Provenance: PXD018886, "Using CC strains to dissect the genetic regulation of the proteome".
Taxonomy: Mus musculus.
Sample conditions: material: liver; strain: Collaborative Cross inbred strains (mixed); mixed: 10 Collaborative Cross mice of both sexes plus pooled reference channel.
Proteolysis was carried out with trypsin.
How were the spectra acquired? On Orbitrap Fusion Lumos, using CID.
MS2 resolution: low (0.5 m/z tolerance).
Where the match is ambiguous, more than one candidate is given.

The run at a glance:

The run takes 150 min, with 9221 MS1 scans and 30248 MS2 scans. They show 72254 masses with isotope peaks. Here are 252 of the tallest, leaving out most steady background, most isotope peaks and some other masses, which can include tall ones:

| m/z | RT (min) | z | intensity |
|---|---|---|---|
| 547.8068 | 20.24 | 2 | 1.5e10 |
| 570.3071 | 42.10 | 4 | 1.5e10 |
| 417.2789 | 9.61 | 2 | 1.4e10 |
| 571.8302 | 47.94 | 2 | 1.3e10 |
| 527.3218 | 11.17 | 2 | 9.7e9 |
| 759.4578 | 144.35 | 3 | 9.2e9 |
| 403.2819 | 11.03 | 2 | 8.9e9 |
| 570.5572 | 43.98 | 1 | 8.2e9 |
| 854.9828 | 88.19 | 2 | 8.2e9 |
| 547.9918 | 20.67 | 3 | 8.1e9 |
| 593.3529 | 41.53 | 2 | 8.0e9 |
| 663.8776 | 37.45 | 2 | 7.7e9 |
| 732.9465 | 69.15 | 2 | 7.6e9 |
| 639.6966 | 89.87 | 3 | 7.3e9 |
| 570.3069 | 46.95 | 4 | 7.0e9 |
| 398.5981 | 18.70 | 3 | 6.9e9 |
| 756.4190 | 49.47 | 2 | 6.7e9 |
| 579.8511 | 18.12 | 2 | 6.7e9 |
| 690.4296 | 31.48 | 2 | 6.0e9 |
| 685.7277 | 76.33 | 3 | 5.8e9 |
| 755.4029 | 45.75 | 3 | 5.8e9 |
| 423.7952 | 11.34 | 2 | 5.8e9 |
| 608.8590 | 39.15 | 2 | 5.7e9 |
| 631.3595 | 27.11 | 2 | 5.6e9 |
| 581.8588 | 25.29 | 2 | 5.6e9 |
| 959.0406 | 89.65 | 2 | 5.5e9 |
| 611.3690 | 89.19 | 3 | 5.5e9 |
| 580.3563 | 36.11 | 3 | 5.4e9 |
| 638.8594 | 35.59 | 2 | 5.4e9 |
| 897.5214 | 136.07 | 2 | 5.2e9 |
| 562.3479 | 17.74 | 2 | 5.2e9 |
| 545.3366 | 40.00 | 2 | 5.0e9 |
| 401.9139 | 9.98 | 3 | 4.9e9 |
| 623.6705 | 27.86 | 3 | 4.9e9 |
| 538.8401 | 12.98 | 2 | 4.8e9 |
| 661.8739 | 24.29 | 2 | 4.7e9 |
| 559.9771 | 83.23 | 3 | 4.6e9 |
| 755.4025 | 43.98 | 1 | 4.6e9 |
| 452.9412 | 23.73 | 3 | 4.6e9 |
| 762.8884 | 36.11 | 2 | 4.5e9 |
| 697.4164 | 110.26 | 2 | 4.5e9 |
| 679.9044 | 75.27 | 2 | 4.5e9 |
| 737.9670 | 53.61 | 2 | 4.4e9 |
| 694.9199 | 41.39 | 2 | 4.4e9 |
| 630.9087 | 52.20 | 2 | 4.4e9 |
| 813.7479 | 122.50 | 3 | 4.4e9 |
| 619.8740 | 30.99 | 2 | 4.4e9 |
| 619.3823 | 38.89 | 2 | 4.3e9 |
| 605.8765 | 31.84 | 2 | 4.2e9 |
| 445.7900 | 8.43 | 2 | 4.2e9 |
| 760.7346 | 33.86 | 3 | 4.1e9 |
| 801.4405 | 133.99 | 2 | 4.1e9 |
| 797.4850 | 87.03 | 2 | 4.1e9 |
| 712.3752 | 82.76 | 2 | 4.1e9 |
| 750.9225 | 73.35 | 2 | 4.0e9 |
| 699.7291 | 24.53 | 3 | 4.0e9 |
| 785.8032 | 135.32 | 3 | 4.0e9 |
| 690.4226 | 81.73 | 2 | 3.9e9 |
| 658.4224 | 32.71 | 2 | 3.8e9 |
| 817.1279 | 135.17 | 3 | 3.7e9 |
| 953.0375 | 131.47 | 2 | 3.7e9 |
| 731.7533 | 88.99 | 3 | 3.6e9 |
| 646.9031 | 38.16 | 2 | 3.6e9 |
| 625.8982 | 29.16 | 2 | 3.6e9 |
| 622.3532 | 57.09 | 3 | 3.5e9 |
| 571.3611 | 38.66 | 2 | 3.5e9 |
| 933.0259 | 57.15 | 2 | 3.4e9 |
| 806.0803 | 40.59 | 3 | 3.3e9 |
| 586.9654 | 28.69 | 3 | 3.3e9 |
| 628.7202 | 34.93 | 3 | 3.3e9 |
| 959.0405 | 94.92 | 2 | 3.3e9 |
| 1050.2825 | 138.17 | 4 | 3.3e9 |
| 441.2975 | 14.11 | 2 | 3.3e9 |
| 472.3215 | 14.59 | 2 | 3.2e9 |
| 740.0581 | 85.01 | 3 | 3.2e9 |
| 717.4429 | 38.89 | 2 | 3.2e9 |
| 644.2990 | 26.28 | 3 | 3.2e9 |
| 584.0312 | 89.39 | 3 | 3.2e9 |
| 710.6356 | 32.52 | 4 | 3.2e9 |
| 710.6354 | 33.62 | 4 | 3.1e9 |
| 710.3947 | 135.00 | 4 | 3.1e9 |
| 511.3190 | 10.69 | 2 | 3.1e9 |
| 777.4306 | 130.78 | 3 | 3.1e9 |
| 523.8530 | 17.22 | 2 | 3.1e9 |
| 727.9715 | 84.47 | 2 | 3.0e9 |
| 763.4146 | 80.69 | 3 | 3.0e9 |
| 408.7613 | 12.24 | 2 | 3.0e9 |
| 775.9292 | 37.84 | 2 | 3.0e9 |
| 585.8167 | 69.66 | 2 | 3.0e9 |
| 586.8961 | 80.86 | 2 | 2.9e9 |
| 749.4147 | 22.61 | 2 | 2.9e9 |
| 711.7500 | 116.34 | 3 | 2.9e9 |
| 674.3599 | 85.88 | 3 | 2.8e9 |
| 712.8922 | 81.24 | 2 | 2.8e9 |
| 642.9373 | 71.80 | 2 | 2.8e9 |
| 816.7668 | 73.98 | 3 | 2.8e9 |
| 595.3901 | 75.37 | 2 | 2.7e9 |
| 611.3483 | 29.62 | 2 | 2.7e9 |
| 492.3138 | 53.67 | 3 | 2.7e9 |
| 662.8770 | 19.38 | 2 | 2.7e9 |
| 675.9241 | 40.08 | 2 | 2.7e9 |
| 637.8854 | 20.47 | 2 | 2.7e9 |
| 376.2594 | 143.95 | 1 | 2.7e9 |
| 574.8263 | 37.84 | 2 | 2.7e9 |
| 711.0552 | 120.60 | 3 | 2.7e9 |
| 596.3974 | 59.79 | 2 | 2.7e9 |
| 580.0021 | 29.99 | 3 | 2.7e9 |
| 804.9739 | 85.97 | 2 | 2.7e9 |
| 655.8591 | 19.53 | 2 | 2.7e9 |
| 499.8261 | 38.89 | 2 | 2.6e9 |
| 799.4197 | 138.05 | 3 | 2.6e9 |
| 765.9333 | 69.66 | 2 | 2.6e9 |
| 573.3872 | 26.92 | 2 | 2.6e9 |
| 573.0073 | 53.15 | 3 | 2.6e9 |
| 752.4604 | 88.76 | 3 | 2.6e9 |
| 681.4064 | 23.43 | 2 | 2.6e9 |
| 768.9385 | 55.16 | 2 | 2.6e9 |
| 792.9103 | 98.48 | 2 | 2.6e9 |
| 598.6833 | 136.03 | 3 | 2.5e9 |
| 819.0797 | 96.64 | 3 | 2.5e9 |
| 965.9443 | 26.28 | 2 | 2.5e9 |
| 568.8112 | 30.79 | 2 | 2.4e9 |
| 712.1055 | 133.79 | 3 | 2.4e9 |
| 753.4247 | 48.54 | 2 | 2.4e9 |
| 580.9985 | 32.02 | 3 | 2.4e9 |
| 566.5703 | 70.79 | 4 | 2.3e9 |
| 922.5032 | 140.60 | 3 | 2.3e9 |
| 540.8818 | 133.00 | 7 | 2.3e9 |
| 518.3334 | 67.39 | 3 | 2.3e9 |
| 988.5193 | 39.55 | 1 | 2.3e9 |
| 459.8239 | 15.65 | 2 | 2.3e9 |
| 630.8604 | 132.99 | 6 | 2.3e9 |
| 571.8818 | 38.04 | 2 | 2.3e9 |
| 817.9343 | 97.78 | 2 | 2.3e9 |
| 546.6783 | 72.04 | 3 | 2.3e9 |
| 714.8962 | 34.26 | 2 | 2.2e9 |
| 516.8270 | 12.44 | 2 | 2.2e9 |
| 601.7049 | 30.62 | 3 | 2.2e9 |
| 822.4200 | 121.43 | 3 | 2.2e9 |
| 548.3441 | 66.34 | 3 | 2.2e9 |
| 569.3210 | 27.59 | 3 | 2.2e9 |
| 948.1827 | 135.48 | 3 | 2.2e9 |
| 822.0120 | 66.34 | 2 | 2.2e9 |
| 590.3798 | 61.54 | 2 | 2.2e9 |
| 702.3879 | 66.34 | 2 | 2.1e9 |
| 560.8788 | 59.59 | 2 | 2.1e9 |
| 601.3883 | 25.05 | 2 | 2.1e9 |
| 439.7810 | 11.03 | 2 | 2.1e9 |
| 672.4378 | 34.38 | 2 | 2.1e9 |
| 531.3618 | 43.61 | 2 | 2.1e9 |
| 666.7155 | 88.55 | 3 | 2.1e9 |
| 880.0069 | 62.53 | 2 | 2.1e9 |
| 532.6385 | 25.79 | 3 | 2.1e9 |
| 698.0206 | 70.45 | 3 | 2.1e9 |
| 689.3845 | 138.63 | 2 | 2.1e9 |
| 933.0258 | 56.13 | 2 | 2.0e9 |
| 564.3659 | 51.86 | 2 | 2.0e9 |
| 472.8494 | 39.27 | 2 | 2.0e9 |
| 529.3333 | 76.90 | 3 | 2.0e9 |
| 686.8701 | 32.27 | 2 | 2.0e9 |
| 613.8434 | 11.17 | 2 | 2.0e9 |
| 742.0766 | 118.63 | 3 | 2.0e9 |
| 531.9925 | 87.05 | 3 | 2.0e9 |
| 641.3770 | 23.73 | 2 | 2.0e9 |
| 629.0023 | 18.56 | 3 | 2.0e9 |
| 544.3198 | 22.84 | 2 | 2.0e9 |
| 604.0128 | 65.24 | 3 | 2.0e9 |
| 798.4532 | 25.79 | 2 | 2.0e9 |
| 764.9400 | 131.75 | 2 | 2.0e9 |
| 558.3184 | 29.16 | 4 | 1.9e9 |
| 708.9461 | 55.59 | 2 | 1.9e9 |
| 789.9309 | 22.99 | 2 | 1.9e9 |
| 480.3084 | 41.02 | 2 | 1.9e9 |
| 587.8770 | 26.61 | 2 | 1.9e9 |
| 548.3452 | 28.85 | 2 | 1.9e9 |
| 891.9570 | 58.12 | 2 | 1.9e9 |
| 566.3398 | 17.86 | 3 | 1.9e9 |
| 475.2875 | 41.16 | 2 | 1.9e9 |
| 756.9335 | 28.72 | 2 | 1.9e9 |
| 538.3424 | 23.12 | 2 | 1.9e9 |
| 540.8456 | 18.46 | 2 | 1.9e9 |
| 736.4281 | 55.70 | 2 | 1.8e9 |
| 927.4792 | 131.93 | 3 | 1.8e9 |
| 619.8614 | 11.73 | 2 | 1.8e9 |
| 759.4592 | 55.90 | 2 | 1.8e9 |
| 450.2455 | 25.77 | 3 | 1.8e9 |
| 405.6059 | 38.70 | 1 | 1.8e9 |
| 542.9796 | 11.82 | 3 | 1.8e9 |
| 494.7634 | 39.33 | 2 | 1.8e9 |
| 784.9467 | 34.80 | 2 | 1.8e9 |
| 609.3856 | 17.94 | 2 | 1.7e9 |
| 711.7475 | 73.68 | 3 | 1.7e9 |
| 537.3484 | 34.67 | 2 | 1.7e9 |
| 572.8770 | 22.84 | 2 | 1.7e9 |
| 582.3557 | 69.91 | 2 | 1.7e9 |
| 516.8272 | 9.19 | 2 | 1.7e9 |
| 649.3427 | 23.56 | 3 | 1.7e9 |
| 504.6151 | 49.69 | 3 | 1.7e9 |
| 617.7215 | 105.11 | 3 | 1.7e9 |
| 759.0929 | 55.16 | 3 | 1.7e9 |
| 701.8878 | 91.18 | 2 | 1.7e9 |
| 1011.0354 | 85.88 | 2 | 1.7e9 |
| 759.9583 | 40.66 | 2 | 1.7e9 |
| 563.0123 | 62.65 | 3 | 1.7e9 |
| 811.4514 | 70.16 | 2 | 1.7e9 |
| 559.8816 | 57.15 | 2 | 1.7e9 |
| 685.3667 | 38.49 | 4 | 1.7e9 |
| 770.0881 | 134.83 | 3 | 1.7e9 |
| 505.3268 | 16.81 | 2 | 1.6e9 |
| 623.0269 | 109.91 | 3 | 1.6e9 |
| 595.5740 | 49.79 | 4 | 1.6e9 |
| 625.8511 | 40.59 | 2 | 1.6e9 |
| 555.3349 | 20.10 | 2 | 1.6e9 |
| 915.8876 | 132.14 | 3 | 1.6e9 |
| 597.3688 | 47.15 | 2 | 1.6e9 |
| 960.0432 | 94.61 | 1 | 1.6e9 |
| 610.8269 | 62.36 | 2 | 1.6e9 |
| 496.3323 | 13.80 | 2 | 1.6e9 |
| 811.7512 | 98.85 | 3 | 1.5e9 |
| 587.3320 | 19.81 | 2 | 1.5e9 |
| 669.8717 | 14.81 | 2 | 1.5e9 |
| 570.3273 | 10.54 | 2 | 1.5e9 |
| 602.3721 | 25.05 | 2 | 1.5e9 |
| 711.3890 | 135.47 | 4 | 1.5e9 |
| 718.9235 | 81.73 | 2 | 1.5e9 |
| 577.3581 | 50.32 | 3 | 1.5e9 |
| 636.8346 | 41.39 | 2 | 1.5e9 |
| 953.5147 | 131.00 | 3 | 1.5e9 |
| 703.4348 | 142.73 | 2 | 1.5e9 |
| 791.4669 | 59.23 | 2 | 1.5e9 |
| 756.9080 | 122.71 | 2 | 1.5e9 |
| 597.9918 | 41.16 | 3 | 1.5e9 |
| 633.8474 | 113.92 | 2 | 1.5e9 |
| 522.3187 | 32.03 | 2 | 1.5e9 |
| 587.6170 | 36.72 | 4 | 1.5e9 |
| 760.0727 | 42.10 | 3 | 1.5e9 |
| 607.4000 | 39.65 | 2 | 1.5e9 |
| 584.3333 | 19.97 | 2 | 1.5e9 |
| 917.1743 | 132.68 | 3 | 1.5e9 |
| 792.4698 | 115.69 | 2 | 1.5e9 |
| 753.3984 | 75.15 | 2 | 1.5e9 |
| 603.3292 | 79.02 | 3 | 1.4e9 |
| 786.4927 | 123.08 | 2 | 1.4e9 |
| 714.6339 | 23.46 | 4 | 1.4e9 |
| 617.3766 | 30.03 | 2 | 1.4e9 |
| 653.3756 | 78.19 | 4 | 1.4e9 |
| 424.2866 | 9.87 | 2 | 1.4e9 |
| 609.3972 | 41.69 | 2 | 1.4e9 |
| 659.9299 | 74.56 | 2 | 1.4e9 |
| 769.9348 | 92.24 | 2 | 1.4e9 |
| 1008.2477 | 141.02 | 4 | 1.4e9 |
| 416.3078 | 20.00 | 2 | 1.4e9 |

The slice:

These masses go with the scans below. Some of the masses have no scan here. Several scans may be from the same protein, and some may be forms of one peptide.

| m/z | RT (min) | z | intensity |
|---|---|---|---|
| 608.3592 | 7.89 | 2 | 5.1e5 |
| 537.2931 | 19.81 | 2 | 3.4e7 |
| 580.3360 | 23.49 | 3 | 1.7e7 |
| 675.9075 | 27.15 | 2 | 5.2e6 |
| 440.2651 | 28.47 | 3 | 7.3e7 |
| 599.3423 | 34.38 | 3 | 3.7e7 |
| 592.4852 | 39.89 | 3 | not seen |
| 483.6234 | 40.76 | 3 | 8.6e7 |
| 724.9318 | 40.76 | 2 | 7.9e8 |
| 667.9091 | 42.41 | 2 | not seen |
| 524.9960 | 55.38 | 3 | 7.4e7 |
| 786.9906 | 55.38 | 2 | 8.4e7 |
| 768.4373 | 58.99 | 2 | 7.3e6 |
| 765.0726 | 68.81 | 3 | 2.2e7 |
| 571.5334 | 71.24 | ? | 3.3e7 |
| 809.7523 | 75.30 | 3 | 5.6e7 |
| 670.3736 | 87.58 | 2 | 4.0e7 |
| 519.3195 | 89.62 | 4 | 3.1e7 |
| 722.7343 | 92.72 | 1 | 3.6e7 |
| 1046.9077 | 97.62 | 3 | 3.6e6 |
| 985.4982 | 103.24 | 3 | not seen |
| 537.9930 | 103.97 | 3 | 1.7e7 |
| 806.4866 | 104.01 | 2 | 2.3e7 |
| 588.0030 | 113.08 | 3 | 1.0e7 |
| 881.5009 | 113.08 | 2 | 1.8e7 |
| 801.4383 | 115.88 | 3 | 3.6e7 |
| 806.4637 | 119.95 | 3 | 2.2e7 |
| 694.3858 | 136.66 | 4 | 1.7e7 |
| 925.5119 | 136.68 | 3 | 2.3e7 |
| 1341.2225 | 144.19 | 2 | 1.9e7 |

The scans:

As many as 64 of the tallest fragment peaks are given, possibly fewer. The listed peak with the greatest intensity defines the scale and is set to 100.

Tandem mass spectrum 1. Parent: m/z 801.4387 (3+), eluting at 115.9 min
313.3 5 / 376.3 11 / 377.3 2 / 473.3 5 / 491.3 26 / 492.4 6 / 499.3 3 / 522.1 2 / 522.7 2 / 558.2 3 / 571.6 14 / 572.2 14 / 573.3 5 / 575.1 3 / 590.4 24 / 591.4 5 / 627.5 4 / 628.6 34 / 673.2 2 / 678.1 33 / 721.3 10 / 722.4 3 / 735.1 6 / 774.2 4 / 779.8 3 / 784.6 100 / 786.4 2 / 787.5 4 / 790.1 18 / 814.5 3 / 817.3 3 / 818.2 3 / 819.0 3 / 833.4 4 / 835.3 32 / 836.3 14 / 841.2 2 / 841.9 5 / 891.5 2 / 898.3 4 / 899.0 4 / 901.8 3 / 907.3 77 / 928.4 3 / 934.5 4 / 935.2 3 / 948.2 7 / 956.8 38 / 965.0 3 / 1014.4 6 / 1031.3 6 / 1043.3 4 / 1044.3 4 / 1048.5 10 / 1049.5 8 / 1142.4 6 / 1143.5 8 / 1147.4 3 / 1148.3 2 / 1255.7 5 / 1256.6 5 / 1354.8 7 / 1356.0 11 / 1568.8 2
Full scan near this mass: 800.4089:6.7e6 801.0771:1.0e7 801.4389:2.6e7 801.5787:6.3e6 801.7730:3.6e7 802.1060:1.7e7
What each peak is:
376.3  y1 +K(tmt)
491.3  y2 +D
590.4  y3 +V
721.3  y4 +M
835.3  y5 +N
934.5  y6 +V
1048.5  y7 +N
499.3  b3 +(tmt)-GVL
627.5  b4 +Q
928.4  b7 +DGE
571.6  b9²⁺ +DV
1255.7  b10 +L
628.6  b10²⁺
1354.8  b11 +V
678.1  b11²⁺
735.1  b12²⁺ +N
784.6  b13²⁺ +V
907.3  b15²⁺ +NM
956.8  b16²⁺ +V
473.3  y2-H2O
377.3  y1 iso1
492.4  y2 iso1
591.4  y3 iso1
722.4  y4 iso1
836.3  y5 iso1
1049.5  y7 iso1
Best hit: (tmt)-GVLQDGEDVLVNVNMVDK(tmt) (0.99)
Protein: U4/U6.U5 tri-snRNP-associated protein 1 (Sart1, Q9Z315)

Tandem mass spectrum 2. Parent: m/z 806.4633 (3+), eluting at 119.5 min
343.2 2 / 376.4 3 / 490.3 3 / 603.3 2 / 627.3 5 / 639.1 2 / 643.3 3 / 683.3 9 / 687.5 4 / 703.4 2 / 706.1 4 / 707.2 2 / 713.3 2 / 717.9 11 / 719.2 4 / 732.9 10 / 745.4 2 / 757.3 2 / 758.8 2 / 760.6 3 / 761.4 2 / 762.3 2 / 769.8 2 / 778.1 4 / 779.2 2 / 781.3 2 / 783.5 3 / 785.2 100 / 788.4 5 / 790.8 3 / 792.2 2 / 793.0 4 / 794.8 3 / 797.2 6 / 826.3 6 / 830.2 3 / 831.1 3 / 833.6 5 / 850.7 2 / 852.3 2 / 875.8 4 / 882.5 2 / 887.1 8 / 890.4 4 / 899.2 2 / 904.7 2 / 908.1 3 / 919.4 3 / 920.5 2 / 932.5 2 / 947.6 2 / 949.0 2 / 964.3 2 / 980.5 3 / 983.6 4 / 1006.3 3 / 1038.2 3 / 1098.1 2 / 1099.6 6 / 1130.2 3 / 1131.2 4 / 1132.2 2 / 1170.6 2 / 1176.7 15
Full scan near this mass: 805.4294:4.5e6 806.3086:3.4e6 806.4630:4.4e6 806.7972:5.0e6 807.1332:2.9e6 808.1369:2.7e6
What each peak is:
376.4  y1 +K(tmt)
983.6  y6
793.0  y9²⁺ +FPK(tmt)
908.1  y11²⁺ +TE
1038.2  y13²⁺ +FI
490.3  b2 +(tmt)-LF
603.3  b3 +I
833.6  b5 +TE
980.5  b6 +F
717.9  b8²⁺ +PK(tmt)
831.1  b10²⁺ +PE
Best hit: (tmt)-LFITEFPK(tmt)PEFM(ox)SK(tmt) (0.90)
Protein: 5'-AMP-activated protein kinase subunit gamma-1 (Prkag1, O54950)

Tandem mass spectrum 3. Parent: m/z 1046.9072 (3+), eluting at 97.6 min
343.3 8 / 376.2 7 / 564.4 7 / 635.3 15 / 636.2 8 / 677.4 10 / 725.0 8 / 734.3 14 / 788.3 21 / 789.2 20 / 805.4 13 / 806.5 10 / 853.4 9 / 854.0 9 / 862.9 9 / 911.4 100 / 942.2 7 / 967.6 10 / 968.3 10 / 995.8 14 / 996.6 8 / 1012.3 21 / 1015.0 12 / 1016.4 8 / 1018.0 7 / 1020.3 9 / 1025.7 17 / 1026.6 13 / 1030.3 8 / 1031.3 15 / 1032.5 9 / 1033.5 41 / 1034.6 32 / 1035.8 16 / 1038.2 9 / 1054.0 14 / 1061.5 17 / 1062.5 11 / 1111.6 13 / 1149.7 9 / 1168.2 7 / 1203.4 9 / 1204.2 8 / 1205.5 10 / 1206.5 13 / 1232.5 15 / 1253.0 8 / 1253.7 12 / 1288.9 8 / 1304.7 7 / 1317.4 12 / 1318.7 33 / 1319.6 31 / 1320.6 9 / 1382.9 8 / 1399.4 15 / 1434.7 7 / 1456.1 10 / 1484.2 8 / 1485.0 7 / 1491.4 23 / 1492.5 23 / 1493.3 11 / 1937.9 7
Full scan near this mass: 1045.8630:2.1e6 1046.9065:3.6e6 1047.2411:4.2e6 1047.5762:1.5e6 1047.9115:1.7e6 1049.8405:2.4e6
What each peak is:
376.2  y1 +K(tmt)
564.4  y3 +TS
677.4  y4 +L
1061.5  y8
1205.5  y10 +GS
1318.7  y11 +L
1054.0  y16²⁺
1111.6  y17²⁺ +D
1203.4  y19²⁺ +AI
1253.0  y20²⁺ +V
1317.4  y21²⁺ +E
343.3  b1 +(tmt)-L
635.3  b3 +YE
734.3  b4 +V
805.4  b5 +A
1033.5  b7 +ID
853.4  b11²⁺
911.4  b12²⁺ +D
967.6  b13²⁺ +L
995.8  b14²⁺ +G
636.2  b3 iso1
1034.6  b7 iso1
1062.5  y8 iso1
1319.6  y11 iso1
Best hit: (tmt)-LYEVAIDGK(tmt)EEDLGSPTGELTSK(tmt) (0.99)
Protein: Nonsense-mediated mRNA decay factor SMG8 (Smg8, Q8VE18)

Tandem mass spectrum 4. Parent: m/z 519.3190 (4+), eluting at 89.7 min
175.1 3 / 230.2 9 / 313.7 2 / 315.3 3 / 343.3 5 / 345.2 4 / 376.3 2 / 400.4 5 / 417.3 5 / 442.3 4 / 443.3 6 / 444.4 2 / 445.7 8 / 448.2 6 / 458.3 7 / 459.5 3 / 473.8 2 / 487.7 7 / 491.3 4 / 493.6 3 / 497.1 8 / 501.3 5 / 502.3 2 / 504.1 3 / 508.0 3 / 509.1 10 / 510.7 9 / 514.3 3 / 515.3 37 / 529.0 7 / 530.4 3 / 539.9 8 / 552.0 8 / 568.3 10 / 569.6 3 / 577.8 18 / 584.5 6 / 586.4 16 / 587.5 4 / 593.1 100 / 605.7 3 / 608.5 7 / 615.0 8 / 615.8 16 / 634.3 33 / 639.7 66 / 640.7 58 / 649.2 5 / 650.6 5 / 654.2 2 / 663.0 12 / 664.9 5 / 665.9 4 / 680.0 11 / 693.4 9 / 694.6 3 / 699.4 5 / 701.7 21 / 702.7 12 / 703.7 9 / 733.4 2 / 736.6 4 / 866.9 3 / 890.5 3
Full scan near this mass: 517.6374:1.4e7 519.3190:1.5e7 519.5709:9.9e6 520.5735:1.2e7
What each peak is:
175.1  y1 +R
345.2  y3 +LG
458.3  y4 +L
699.4  y6 +IQ
529.0  y7²⁺ +K(tmt)
593.1  y8²⁺ +E
343.3  b1 +(tmt)-I
400.4  b2 +G
515.3  b3 +D
733.4  b5 +AF
445.7  b6²⁺ +R
539.9  b10³⁺
634.3  b13³⁺ +LLG
315.3  a1
568.3  b4-H2O or y5-H2O
586.4  y5 or b4
459.5  y4 iso1
Best hit: (tmt)-IGDAFREK(tmt)IQLLGR (0.99)
Protein: Alpha-aminoadipic semialdehyde dehydrogenase (Aldh7a1, Q9DBF1)

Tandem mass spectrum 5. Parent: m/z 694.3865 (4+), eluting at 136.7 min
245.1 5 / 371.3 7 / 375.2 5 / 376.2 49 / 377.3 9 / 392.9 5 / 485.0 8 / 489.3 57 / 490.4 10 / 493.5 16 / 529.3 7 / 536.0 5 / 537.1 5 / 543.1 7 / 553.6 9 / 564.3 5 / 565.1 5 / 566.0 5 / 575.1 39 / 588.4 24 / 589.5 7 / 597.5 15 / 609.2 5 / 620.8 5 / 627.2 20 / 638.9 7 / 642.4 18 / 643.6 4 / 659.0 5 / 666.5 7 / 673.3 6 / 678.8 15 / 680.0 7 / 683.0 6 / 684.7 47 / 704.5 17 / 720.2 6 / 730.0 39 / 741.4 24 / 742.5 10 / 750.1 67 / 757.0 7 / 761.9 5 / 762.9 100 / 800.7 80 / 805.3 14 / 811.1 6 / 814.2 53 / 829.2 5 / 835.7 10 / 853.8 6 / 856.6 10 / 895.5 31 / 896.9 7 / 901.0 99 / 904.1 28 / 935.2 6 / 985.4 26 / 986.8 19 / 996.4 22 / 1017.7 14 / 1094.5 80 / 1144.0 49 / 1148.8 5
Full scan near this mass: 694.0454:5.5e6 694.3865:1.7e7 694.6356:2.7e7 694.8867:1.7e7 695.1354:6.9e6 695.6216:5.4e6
What each peak is:
376.2  y1 +K(tmt)
489.3  y2 +L
588.4  y3 +V
392.9  y5²⁺ +PV
485.0  y7²⁺ +PS
553.6  y8²⁺ +H
627.2  y9²⁺ +F
684.7  y10²⁺ +D
750.1  y11²⁺ +M
814.2  y12²⁺ +Q
895.5  y13²⁺ +Y
597.5  y13³⁺
1017.7  y15²⁺ +DE
678.8  y15³⁺
529.3  b3 +(tmt)-LSV
642.4  b4 +L
741.4  b5 +V
856.6  b6 +D
985.4  b7 +E
493.5  b7²⁺
704.5  b10²⁺ +YQM
761.9  b11²⁺ +D
835.7  b12²⁺ +F
904.1  b13²⁺ +H
996.4  b15²⁺ +PS
1094.5  b17²⁺ +PV
1144.0  b18²⁺ +V
377.3  y1 iso1
490.4  y2 iso1
589.5  y3 iso1
643.6  b4 iso1
742.5  b5 iso1
Best hit: (tmt)-LSVLVDEYQMDFHPSPVVLK(tmt) (0.99)
Protein: Mitofusin-2 (Mfn2, Q80U63)

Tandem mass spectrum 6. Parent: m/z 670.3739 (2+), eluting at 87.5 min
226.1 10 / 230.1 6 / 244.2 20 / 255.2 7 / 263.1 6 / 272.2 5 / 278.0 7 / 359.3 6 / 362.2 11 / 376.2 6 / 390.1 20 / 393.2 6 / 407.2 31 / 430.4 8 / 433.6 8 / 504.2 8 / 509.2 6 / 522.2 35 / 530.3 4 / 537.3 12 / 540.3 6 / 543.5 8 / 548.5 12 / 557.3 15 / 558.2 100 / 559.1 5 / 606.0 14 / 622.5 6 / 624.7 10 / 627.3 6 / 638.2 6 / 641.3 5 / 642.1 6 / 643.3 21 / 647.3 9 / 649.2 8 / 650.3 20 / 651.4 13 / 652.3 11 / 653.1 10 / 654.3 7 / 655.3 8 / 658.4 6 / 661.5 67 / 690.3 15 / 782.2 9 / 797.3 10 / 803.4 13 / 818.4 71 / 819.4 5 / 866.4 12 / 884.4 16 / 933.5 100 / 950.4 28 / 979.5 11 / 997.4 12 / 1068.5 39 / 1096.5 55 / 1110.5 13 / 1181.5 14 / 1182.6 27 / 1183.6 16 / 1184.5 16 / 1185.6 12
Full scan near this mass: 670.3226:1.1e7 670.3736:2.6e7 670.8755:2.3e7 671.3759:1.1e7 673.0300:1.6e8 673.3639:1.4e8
What each peak is:
690.3  y6
803.4  y7 +L
950.4  y8 +F
390.1  b1 +(tmt)-C(cam)
537.3  b2 +F
650.3  b3 +L
797.3  b4 +F
884.4  b5 +S
997.4  b6 +I
1068.5  b7 +A
255.2  y2-NH3
263.1  y5-H2O²⁺
393.2  y7-H2O²⁺
866.4  b5-H2O
979.5  b6-H2O
362.2  a1
509.2  a2
661.5  precursor-H2O²⁺
Best hit: (tmt)-C(cam)FLFSIAPR (0.99)
Protein: MTOR-associated protein MEAK7 (Meak7, Q8K0P3)

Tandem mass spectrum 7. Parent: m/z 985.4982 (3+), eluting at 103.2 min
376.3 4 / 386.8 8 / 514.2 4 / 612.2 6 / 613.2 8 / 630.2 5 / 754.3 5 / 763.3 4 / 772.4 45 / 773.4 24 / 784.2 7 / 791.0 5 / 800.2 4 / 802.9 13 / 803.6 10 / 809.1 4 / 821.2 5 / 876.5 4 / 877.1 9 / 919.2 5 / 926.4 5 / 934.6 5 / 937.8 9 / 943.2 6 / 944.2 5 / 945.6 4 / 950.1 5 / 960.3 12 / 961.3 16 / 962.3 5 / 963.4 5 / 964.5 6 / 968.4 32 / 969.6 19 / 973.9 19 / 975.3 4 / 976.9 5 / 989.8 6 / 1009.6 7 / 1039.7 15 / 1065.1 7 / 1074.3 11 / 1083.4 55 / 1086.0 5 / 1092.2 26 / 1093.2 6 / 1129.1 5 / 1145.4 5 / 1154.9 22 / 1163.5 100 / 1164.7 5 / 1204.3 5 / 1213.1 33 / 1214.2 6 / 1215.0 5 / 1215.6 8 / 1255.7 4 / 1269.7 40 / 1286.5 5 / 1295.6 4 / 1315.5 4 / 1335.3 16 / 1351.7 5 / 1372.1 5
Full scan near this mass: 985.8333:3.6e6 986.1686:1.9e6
What each peak is:
376.3  y1 +K(tmt)
772.4  y5
386.8  y5²⁺
968.4  y7 +PV
1083.4  y8 +D
802.9  y13²⁺
876.5  y14²⁺ +F
1039.7  y17²⁺ +TPQ
1163.5  y19²⁺ +C(cam)S
630.2  b6
877.1  b8 +C(cam)S
821.2  b15²⁺
1092.2  b20²⁺
1295.6  y10-H2O
612.2  b6-H2O
613.2  b6-NH3
960.3  b9-H2O
961.3  b9-NH3
1074.3  y18-H2O²⁺ or y18-NH3²⁺
773.4  y5 iso1
962.3  b9-NH3 iso1
969.6  y7 iso1
Best hit: NTAMLVC(cam)STPQFPHGVMDPVPEVAK(tmt) (0.90)
Protein: Sphingosine-1-phosphate lyase 1 (Sgpl1, Q8R0X7)

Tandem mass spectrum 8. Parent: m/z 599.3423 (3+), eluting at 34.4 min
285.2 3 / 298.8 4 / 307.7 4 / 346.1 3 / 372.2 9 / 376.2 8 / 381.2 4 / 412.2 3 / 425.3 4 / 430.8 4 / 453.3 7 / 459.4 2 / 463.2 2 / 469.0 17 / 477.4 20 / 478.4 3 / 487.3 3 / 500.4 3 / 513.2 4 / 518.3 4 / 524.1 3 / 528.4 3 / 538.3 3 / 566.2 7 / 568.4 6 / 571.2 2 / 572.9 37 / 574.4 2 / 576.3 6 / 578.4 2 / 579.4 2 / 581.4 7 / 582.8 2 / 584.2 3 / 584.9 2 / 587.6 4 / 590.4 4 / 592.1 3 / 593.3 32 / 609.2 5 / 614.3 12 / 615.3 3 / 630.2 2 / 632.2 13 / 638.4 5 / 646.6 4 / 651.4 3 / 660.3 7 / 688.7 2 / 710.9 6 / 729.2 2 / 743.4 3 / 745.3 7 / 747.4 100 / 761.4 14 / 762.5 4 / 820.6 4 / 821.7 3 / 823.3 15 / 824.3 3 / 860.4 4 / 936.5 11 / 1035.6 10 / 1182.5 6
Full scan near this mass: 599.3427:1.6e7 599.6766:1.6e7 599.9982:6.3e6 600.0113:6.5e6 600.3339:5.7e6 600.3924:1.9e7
What each peak is:
376.2  y1 +K(tmt)
477.4  y2 +T
614.3  y3 +H
761.4  y4 +F
860.4  y5 +V
487.3  y6²⁺ +I
638.4  b4
823.3  b6 +AN
412.2  b6²⁺
936.5  b7 +I
469.0  b7²⁺
1035.6  b8 +V
518.3  b8²⁺
1182.5  b9 +F
660.3  b10²⁺ +H
710.9  b11²⁺ +T
743.4  y4-H2O
593.3  precursor-H2O³⁺
478.4  y2 iso1
615.3  y3 iso1
762.5  y4 iso1
824.3  b6 iso1
Best hit: (tmt)-TGYSANIVFHTK(tmt) (0.99)
Protein: Oxysterol-binding protein-related protein 9 (Osbpl9, A2A8Z1)

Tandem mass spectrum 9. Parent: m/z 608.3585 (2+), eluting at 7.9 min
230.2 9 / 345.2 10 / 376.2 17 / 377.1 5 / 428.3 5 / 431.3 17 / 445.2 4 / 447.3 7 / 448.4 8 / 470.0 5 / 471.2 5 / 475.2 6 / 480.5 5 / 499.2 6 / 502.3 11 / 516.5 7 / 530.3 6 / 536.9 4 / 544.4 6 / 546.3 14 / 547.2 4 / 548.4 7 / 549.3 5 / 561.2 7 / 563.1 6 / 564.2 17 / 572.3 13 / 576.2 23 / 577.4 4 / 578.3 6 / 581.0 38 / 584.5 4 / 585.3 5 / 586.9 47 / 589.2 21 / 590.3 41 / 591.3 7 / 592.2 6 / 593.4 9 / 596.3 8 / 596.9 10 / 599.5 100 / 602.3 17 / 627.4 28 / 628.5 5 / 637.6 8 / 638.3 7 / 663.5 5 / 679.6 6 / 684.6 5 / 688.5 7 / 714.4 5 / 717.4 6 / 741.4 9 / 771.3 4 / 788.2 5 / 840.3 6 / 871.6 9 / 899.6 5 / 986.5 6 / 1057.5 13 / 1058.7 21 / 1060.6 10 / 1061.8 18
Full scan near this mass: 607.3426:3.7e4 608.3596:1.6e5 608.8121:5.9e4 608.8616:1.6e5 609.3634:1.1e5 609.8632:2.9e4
What each peak is:
376.2  y1 +K(tmt)
530.3  y3 +PG
627.4  y4 +P
714.4  y5 +S
771.3  y6 +G
899.6  y8 +GA
445.2  b3 +(tmt)-SGA
502.3  b4 +G
589.2  b5 +S
840.3  b8 +PPG
599.5  precursor-H2O²⁺
377.1  y1 iso1
628.5  y4 iso1
Best hit: (tmt)-SGAGSPPGK(tmt) (0.99)
Protein: Serine/arginine repetitive matrix protein 2 (Srrm2, Q8BTI8)

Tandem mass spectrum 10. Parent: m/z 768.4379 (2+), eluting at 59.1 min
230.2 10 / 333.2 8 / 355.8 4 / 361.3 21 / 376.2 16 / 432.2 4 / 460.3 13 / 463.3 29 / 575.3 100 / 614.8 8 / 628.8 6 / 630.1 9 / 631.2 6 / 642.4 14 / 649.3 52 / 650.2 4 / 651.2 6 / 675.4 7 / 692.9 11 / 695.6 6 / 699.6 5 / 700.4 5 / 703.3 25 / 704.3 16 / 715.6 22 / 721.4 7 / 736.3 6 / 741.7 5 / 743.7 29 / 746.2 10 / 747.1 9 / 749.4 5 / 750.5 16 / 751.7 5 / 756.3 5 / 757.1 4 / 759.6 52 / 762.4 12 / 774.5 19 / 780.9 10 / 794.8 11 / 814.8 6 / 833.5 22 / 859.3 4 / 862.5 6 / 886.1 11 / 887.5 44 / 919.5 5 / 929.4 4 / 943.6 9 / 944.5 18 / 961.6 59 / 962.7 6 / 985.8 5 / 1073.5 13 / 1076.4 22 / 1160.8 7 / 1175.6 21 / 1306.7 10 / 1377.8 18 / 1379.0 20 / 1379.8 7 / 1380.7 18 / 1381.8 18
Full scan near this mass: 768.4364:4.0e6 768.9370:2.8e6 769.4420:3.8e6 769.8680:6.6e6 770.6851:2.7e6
What each peak is:
376.2  y1 +K(tmt)
463.3  y2 +S
649.3  y3 +W
762.4  y4 +I
833.5  y5 +A
961.6  y6 +Q
1076.4  y7 +D
1175.6  y8 +V
361.3  b1 +(tmt)-M
460.3  b2 +V
575.3  b3 +D
703.3  b4 +Q
774.5  b5 +A
887.5  b6 +I
1073.5  b7 +W
1160.8  b8 +S
943.6  y6-H2O
944.5  y6-NH3
756.3  b5-H2O
333.2  a1
432.2  a2
675.4  a4
759.6  precursor-H2O²⁺
650.2  y3 iso1
962.7  y6 iso1
Best hit: (tmt)-MVDQAIWSK(tmt) (0.99)
Protein: Actin-related protein 8 (Actr8, Q8R2S9)

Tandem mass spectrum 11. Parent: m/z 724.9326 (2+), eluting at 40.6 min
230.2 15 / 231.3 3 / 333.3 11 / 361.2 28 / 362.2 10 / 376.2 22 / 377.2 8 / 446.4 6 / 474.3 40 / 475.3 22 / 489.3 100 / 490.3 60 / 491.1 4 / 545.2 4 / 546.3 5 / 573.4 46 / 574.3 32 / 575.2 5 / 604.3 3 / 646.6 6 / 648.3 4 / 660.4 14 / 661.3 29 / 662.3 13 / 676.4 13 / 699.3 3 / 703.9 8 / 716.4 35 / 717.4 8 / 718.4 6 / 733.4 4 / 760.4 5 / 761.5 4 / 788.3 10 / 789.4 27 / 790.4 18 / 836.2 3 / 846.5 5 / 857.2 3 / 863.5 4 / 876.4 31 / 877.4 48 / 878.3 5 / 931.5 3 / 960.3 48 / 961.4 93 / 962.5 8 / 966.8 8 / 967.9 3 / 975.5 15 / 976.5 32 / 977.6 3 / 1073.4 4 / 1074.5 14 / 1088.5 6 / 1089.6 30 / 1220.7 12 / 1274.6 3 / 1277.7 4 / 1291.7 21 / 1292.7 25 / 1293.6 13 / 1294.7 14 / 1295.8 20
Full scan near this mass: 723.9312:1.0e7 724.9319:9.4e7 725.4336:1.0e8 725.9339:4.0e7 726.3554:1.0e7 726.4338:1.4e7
What each peak is:
376.2  y1 +K(tmt)
489.3  y2 +I
604.3  y3 +D
661.3  y4 +G
789.4  y6 +GA
876.4  y7 +S
975.5  y8 +V
1088.5  y9 +L
361.2  b1 +(tmt)-M
474.3  b2 +L
573.4  b3 +V
660.4  b4 +S
788.3  b6 +GA
960.3  b8 +GD
1073.4  b9 +I
699.3  b5-H2O
333.3  a1
446.4  a2
760.4  a6
362.2  b1 iso1
377.2  y1 iso1
662.3  y4 iso1
Best hit: (tmt)-MLVSGAGDIK(tmt) (0.99)
Protein: T-complex protein 1 subunit zeta (Cct6a, P80317) (or a close relative)

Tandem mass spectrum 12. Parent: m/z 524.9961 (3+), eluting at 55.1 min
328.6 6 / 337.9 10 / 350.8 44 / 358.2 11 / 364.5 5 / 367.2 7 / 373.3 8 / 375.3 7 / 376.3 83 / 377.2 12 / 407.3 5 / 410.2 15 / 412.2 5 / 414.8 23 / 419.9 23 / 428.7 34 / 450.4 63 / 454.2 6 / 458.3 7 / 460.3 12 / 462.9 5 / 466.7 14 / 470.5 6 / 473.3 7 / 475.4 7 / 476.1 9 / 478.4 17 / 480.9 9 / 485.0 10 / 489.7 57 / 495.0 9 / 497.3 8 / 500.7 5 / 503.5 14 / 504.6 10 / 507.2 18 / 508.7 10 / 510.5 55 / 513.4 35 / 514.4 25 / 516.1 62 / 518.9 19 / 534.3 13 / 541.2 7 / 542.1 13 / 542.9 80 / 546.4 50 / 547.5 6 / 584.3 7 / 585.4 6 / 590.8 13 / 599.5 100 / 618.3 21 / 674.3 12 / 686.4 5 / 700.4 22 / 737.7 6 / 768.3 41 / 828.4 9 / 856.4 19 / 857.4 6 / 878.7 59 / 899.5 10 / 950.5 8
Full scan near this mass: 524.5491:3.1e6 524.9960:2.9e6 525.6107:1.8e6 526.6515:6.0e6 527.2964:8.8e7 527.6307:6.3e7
What each peak is:
376.3  y1 +K(tmt)
546.4  y3 +GI
674.3  y4 +Q
337.9  y4²⁺
373.3  y5²⁺ +A
478.4  y7²⁺ +PL
618.3  b4
828.4  b6 +PL
414.8  b6²⁺
899.5  b7 +A
450.4  b7²⁺
542.9  b9²⁺ +QG
599.5  b10²⁺ +I
358.2  b5²⁺ or y1-H2O
377.2  y1 iso1
547.5  y3 iso1
Best hit: (tmt)-STSLPLAQGIK(tmt) (0.99)
Protein: Alpha-aminoadipic semialdehyde dehydrogenase (Aldh7a1, Q9DBF1)

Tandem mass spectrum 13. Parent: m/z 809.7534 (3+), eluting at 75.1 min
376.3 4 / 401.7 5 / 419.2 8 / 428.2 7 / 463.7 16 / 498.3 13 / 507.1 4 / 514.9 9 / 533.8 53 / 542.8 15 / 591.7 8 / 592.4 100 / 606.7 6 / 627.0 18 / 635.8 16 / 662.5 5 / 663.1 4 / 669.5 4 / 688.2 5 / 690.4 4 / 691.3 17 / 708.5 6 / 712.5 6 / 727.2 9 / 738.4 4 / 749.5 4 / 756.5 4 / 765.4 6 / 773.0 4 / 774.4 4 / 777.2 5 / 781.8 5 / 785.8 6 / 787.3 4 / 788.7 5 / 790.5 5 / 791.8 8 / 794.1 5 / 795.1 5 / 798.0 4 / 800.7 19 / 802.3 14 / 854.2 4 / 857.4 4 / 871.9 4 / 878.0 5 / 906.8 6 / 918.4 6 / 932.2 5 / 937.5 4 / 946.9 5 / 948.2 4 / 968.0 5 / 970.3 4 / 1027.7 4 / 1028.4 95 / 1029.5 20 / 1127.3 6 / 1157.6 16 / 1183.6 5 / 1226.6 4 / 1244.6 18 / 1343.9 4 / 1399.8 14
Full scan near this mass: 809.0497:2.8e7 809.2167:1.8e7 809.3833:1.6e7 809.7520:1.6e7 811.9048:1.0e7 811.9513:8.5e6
What each peak is:
802.3  y6
1028.4  y8 +PE
514.9  y8²⁺
1157.6  y9 +E
1244.6  y10 +S
669.5  b5
756.5  b6 +S
463.7  b8²⁺ +VA
542.8  b10²⁺ +SA
1183.6  b11 +V
592.4  b11²⁺
635.8  b12²⁺ +S
1399.8  b13 +E
1127.3  b20²⁺
738.4  b6-H2O
533.8  b10-H2O²⁺
627.0  b12-H2O²⁺
691.3  b13-H2O²⁺
1029.5  y8 iso1
Best hit: (tmt)-SPALASVASAVSEPEPQC(cam)ELR (0.90)
Protein: Family with sequence similarity 8, member A1 (Fam8a1, Q3URQ4)

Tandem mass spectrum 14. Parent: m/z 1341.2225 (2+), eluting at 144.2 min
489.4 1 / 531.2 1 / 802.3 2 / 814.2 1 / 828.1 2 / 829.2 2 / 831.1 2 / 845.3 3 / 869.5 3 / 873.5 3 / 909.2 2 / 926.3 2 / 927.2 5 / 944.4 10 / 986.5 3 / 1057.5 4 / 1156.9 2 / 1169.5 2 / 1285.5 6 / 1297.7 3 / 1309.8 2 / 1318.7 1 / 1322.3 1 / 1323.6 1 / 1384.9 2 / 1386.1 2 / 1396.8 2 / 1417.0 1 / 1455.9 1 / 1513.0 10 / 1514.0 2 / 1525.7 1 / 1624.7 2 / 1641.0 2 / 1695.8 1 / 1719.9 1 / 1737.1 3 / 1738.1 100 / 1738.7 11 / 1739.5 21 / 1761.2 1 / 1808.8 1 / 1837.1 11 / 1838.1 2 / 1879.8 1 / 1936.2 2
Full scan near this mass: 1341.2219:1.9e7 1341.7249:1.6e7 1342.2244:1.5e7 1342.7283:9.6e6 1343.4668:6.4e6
What each peak is:
489.4  y2 +IK(tmt)
802.3  y5 +EAL
873.5  y6 +A
986.5  y7 +L
1057.5  y8 +A
1513.0  y13
1641.0  y15 +GA
1738.1  y16 +P
869.5  y16²⁺
1837.1  y17 +V
845.3  b8
944.4  b9 +V
1169.5  b12 +PGA
1297.7  b14 +GA
1525.7  b16 +VE
1624.7  b17 +V
1695.8  b18 +A
1808.8  b19 +L
927.2  b9-NH3
1514.0  y13 iso1
1838.1  y17 iso1
Best hit: NAIDDGC(cam)VVPGAGAVEVALAEALIK(tmt) (0.99)
Protein: T-complex protein 1 subunit zeta (Cct6a, P80317)

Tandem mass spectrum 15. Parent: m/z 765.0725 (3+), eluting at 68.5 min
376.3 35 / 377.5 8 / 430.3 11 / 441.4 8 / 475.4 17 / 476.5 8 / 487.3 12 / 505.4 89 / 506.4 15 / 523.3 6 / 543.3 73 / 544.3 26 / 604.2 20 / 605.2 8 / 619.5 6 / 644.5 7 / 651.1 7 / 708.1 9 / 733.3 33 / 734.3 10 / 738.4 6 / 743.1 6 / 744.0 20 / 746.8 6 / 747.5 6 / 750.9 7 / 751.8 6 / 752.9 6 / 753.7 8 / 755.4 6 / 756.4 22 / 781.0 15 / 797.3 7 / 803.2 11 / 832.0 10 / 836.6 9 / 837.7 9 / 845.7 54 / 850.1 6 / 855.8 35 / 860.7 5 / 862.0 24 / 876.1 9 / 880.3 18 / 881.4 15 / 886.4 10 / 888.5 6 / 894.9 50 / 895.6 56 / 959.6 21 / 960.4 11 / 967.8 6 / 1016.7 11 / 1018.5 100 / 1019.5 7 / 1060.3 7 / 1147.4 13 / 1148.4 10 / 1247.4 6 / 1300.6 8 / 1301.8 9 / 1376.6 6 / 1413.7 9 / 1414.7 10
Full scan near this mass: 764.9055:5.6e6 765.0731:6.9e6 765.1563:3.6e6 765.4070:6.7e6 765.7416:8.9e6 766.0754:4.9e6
What each peak is:
376.3  y1 +K(tmt)
505.4  y2 +E
604.2  y3 +V
733.3  y4 +E
880.3  y5 +M(ox)
619.5  y8²⁺ +DEL
876.1  y13²⁺
430.3  b2 +(tmt)-SL
543.3  b3 +L
1300.6  b10
651.1  b10²⁺
1413.7  b11 +L
781.0  b12²⁺ +M(ox)
845.7  b13²⁺ +E
894.9  b14²⁺ +V
959.6  b15²⁺ +E
487.3  y2-H2O
836.6  b13-H2O²⁺
377.5  y1 iso1
506.4  y2 iso1
544.3  b3 iso1
605.2  y3 iso1
734.3  y4 iso1
1414.7  b11 iso1
Best hit: (tmt)-SLLPNSSQDELM(ox)EVEK(tmt) (0.99)
Protein: Serine/arginine repetitive matrix protein 2 (Srrm2, Q8BTI8)

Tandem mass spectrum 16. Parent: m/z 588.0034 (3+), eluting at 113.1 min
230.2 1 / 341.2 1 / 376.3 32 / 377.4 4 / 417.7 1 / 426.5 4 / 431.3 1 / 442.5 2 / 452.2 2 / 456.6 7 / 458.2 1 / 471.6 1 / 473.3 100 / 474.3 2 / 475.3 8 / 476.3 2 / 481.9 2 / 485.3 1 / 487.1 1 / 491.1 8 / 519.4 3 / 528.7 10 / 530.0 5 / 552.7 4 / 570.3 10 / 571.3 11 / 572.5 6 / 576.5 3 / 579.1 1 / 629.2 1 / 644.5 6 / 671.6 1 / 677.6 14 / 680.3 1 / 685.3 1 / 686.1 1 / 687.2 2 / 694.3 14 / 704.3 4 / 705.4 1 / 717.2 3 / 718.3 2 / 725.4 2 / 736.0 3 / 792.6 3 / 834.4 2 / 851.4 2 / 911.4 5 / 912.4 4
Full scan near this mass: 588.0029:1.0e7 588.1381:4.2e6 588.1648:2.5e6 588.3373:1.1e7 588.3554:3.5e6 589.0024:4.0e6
What each peak is:
376.3  y1 +K(tmt)
475.3  y2 +V
704.3  y4 +ND
426.5  y5²⁺ +F
519.4  y6²⁺ +W
571.3  b3 +(tmt)-IEV
725.4  b5 +PG
911.4  b6 +W
694.3  b10²⁺
377.4  y1 iso1
476.3  y2 iso1
705.4  y4 iso1
912.4  b6 iso1
Best hit: (tmt)-IEVPGWFNDVK(tmt) (0.99)
Protein: T-cell immunoglobulin and mucin domain-containing protein 4 (Timd4, Q6U7R4)

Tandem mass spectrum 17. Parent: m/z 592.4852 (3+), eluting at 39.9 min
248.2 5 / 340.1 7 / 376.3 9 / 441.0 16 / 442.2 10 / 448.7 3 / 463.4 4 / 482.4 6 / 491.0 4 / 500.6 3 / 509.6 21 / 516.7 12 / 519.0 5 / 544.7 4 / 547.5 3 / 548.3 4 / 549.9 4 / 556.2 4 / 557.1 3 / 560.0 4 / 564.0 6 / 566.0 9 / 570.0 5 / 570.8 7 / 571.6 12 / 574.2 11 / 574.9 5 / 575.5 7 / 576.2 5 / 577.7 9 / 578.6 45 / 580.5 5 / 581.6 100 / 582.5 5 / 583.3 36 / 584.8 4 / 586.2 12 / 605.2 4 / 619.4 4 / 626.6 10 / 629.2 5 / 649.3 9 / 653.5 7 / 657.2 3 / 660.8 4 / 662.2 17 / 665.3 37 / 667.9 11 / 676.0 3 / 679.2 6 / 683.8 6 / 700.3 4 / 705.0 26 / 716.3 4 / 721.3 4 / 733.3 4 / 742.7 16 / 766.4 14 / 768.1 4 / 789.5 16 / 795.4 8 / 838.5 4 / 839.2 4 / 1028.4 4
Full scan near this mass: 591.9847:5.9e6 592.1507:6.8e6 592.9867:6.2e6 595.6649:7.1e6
What each peak is: none
Best hit: not identified

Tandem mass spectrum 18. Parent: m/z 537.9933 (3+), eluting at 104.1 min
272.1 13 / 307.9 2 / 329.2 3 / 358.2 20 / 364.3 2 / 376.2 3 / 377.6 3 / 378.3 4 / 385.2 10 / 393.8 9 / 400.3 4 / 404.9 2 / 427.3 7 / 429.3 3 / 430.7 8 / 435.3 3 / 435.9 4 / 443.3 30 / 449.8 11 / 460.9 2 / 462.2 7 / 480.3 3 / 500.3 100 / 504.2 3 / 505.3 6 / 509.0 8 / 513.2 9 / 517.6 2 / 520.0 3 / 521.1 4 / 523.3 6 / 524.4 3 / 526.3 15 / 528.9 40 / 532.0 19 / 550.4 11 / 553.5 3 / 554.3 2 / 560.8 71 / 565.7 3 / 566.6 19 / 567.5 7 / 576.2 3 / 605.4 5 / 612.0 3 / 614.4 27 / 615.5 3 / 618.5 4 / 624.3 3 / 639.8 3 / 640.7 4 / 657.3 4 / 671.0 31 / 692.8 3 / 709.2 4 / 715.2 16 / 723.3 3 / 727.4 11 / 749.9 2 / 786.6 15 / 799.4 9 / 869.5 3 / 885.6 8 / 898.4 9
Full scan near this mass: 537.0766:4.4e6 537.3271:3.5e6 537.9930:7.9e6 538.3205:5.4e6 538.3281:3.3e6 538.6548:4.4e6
What each peak is:
272.1  y2 +PR
385.2  y3 +L
513.2  y4 +Q
614.4  y5 +T
727.4  y6 +L
364.3  y6²⁺
329.2  b1 +(tmt)-V
657.3  b4 +TVQ
786.6  b5 +E
393.8  b5²⁺
885.6  b6 +V
443.3  b6²⁺
500.3  b7²⁺ +L
550.4  b8²⁺ +T
671.0  b10²⁺ +QL
532.0  precursor-H2O³⁺
615.5  y5 iso1
Best hit: (tmt)-VTVQEVLTQLPR (0.99)
Protein: Focadhesin (Focad, A2AKG8)

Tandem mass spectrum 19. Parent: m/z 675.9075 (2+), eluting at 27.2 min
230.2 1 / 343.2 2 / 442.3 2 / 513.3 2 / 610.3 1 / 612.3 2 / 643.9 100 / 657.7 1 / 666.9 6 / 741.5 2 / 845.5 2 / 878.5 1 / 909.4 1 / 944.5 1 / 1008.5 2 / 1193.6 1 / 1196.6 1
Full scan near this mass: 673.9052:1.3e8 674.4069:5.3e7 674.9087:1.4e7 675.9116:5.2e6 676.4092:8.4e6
What each peak is:
610.3  y3 +SM(ox)K(tmt)
343.2  b1 +(tmt)-L
442.3  b2 +V
513.3  b3 +A
741.5  b5 +VE
666.9  precursor-H2O²⁺
Best hit: (tmt)-LVAVESM(ox)K(tmt) (0.90)
Protein: TBC1 domain family member 15 (Tbc1d15, Q9CXF4)

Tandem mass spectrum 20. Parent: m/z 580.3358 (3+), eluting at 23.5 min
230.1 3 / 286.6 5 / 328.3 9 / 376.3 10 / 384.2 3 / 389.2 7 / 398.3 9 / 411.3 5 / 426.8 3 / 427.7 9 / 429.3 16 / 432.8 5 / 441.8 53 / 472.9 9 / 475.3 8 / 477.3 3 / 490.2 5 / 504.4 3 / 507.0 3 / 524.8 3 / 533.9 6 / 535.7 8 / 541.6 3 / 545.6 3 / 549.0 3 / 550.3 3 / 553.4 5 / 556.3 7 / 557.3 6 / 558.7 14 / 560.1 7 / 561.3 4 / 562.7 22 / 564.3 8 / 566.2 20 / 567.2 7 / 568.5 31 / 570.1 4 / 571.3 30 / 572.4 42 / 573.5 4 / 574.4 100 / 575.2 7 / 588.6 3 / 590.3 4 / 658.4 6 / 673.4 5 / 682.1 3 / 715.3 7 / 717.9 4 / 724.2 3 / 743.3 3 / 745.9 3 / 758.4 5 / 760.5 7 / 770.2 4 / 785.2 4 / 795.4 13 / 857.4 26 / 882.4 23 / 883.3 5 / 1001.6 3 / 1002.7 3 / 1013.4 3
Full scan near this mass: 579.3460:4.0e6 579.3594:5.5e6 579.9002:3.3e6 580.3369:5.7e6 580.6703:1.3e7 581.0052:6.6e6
What each peak is:
376.3  y1 +K(tmt)
475.3  y2 +V
572.4  y3 +P
673.4  y4 +T
760.5  y5 +S
857.4  y6 +P
429.3  y6²⁺
472.9  y7²⁺ +S
571.3  b3 +(tmt)-LMP
658.4  b4 +S
795.4  b5 +H
398.3  b5²⁺
882.4  b6 +S
441.8  b6²⁺
533.9  b8²⁺ +PS
574.4  precursor-H2O³⁺
573.5  y3 iso1
883.3  b6 iso1
Best hit: (tmt)-LMPSHSPSTPVK(tmt) (0.99)
Protein: Uncharacterized protein (2310061I04Rik, Q3UM69)

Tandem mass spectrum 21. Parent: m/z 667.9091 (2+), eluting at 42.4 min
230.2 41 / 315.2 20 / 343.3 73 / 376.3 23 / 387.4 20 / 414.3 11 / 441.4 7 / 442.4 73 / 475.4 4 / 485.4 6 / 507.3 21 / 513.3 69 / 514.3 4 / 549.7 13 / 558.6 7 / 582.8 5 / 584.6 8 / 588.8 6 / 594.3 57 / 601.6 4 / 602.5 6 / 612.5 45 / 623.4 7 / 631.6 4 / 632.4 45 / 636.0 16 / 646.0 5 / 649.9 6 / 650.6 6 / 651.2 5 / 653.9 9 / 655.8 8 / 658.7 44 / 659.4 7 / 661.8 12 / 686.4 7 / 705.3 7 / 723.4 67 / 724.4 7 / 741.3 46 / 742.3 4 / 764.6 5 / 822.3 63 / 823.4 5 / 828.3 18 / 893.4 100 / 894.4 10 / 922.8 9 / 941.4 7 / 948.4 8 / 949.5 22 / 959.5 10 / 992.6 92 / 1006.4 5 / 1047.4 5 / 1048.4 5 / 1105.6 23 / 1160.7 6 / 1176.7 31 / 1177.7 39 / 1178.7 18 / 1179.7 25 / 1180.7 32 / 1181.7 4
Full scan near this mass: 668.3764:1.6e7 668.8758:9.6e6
Compared with scan 19, this peptide measures about 16.00 Da lighter. Shared peaks include that scan's b1, b2, b3 and b5. Shifted by that mass: scan 19's y3 to 594.3.
What each peak is:
376.3  y1 +K(tmt)
507.3  y2 +M
594.3  y3 +S
723.4  y4 +E
822.3  y5 +V
893.4  y6 +A
992.6  y7 +V
343.3  b1 +(tmt)-L
442.4  b2 +V
513.3  b3 +A
612.5  b4 +V
741.3  b5 +E
828.3  b6 +S
959.5  b7 +M
705.3  y4-H2O
941.4  b7-H2O
315.2  a1
414.3  a2
485.4  a3
658.7  precursor-H2O²⁺
514.3  b3 iso1
724.4  y4 iso1
742.3  b5 iso1
823.4  y5 iso1
894.4  y6 iso1
Best hit: (tmt)-LVAVESMK(tmt) (0.99)
Protein: TBC1 domain family member 15 (Tbc1d15, Q9CXF4)

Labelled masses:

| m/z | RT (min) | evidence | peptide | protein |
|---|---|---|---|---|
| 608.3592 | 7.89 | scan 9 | (tmt)-SGAGSPPGK(tmt) | Srrm2 |
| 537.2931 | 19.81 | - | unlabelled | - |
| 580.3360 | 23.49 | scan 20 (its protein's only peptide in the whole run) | (tmt)-LMPSHSPSTPVK(tmt) | Uncharacterized protein (Q3UM69) (rests on one peptide) |
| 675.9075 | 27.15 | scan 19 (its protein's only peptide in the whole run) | (tmt)-LVAVESM(ox)K(tmt) | Tbc1d15 (rests on one peptide) |
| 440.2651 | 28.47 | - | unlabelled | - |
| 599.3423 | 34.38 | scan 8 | (tmt)-TGYSANIVFHTK(tmt) | Osbpl9 |
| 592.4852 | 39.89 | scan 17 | unlabelled | - |
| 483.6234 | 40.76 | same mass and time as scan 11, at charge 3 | (tmt)-MLVSGAGDIK(tmt) | Cct6a (or a close relative) |
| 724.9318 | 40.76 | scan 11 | (tmt)-MLVSGAGDIK(tmt) | Cct6a (or a close relative) |
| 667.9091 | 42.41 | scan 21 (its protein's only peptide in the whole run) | (tmt)-LVAVESMK(tmt) | Tbc1d15 (rests on one peptide) |
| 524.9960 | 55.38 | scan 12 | (tmt)-STSLPLAQGIK(tmt) | Aldh7a1 |
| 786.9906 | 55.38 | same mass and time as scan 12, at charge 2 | (tmt)-STSLPLAQGIK(tmt) | Aldh7a1 |
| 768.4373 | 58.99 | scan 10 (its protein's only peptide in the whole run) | (tmt)-MVDQAIWSK(tmt) | Actr8 (rests on one peptide) |
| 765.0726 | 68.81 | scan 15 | (tmt)-SLLPNSSQDELM(ox)EVEK(tmt) | Srrm2 |
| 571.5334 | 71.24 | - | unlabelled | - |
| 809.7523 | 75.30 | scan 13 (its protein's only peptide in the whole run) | (tmt)-SPALASVASAVSEPEPQC(cam)ELR | Fam8a1 (rests on one peptide) |
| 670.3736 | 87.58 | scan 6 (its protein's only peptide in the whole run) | (tmt)-C(cam)FLFSIAPR | Meak7 (rests on one peptide) |
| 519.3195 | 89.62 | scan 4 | (tmt)-IGDAFREK(tmt)IQLLGR | Aldh7a1 |
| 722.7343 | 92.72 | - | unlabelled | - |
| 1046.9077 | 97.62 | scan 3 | (tmt)-LYEVAIDGK(tmt)EEDLGSPTGELTSK(tmt) | Smg8 |
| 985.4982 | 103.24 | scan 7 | NTAMLVC(cam)STPQFPHGVMDPVPEVAK(tmt) | Sgpl1 |
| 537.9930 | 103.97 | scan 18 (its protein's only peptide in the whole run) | (tmt)-VTVQEVLTQLPR | Focad (rests on one peptide) |
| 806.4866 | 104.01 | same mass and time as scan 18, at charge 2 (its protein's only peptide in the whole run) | (tmt)-VTVQEVLTQLPR | Focad (rests on one peptide) |
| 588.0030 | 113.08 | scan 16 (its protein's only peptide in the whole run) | (tmt)-IEVPGWFNDVK(tmt) | Timd4 (rests on one peptide) |
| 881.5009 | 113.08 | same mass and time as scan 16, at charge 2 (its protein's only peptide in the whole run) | (tmt)-IEVPGWFNDVK(tmt) | Timd4 (rests on one peptide) |
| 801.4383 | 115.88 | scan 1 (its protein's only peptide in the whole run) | (tmt)-GVLQDGEDVLVNVNMVDK(tmt) | Sart1 (rests on one peptide) |
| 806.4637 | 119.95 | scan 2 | (tmt)-LFITEFPK(tmt)PEFM(ox)SK(tmt) | Prkag1 |
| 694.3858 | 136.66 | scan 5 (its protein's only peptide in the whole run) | (tmt)-LSVLVDEYQMDFHPSPVVLK(tmt) | Mfn2 (rests on one peptide) |
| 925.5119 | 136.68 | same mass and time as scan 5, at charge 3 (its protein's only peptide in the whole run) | (tmt)-LSVLVDEYQMDFHPSPVVLK(tmt) | Mfn2 (rests on one peptide) |
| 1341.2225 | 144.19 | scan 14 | NAIDDGC(cam)VVPGAGAVEVALAEALIK(tmt) | Cct6a |

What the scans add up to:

- Scans 4 and 12: 2 peptides of Alpha-aminoadipic semialdehyde dehydrogenase (Aldh7a1, Q9DBF1). These scans cover residues 117-130 and 527-537 of its 539 residues.
- Scans 9 and 15: 2 peptides of Serine/arginine repetitive matrix protein 2 (Srrm2, Q8BTI8). These scans cover residues 1175-1183 and 1188-1203 of its 2703 residues.
- Scans 11 and 14: 2 peptides of T-complex protein 1 subunit zeta (Cct6a, P80317). These scans cover residues 46-55 and 400-424 of its 531 residues. 1 of the peptides could also come from a close relative.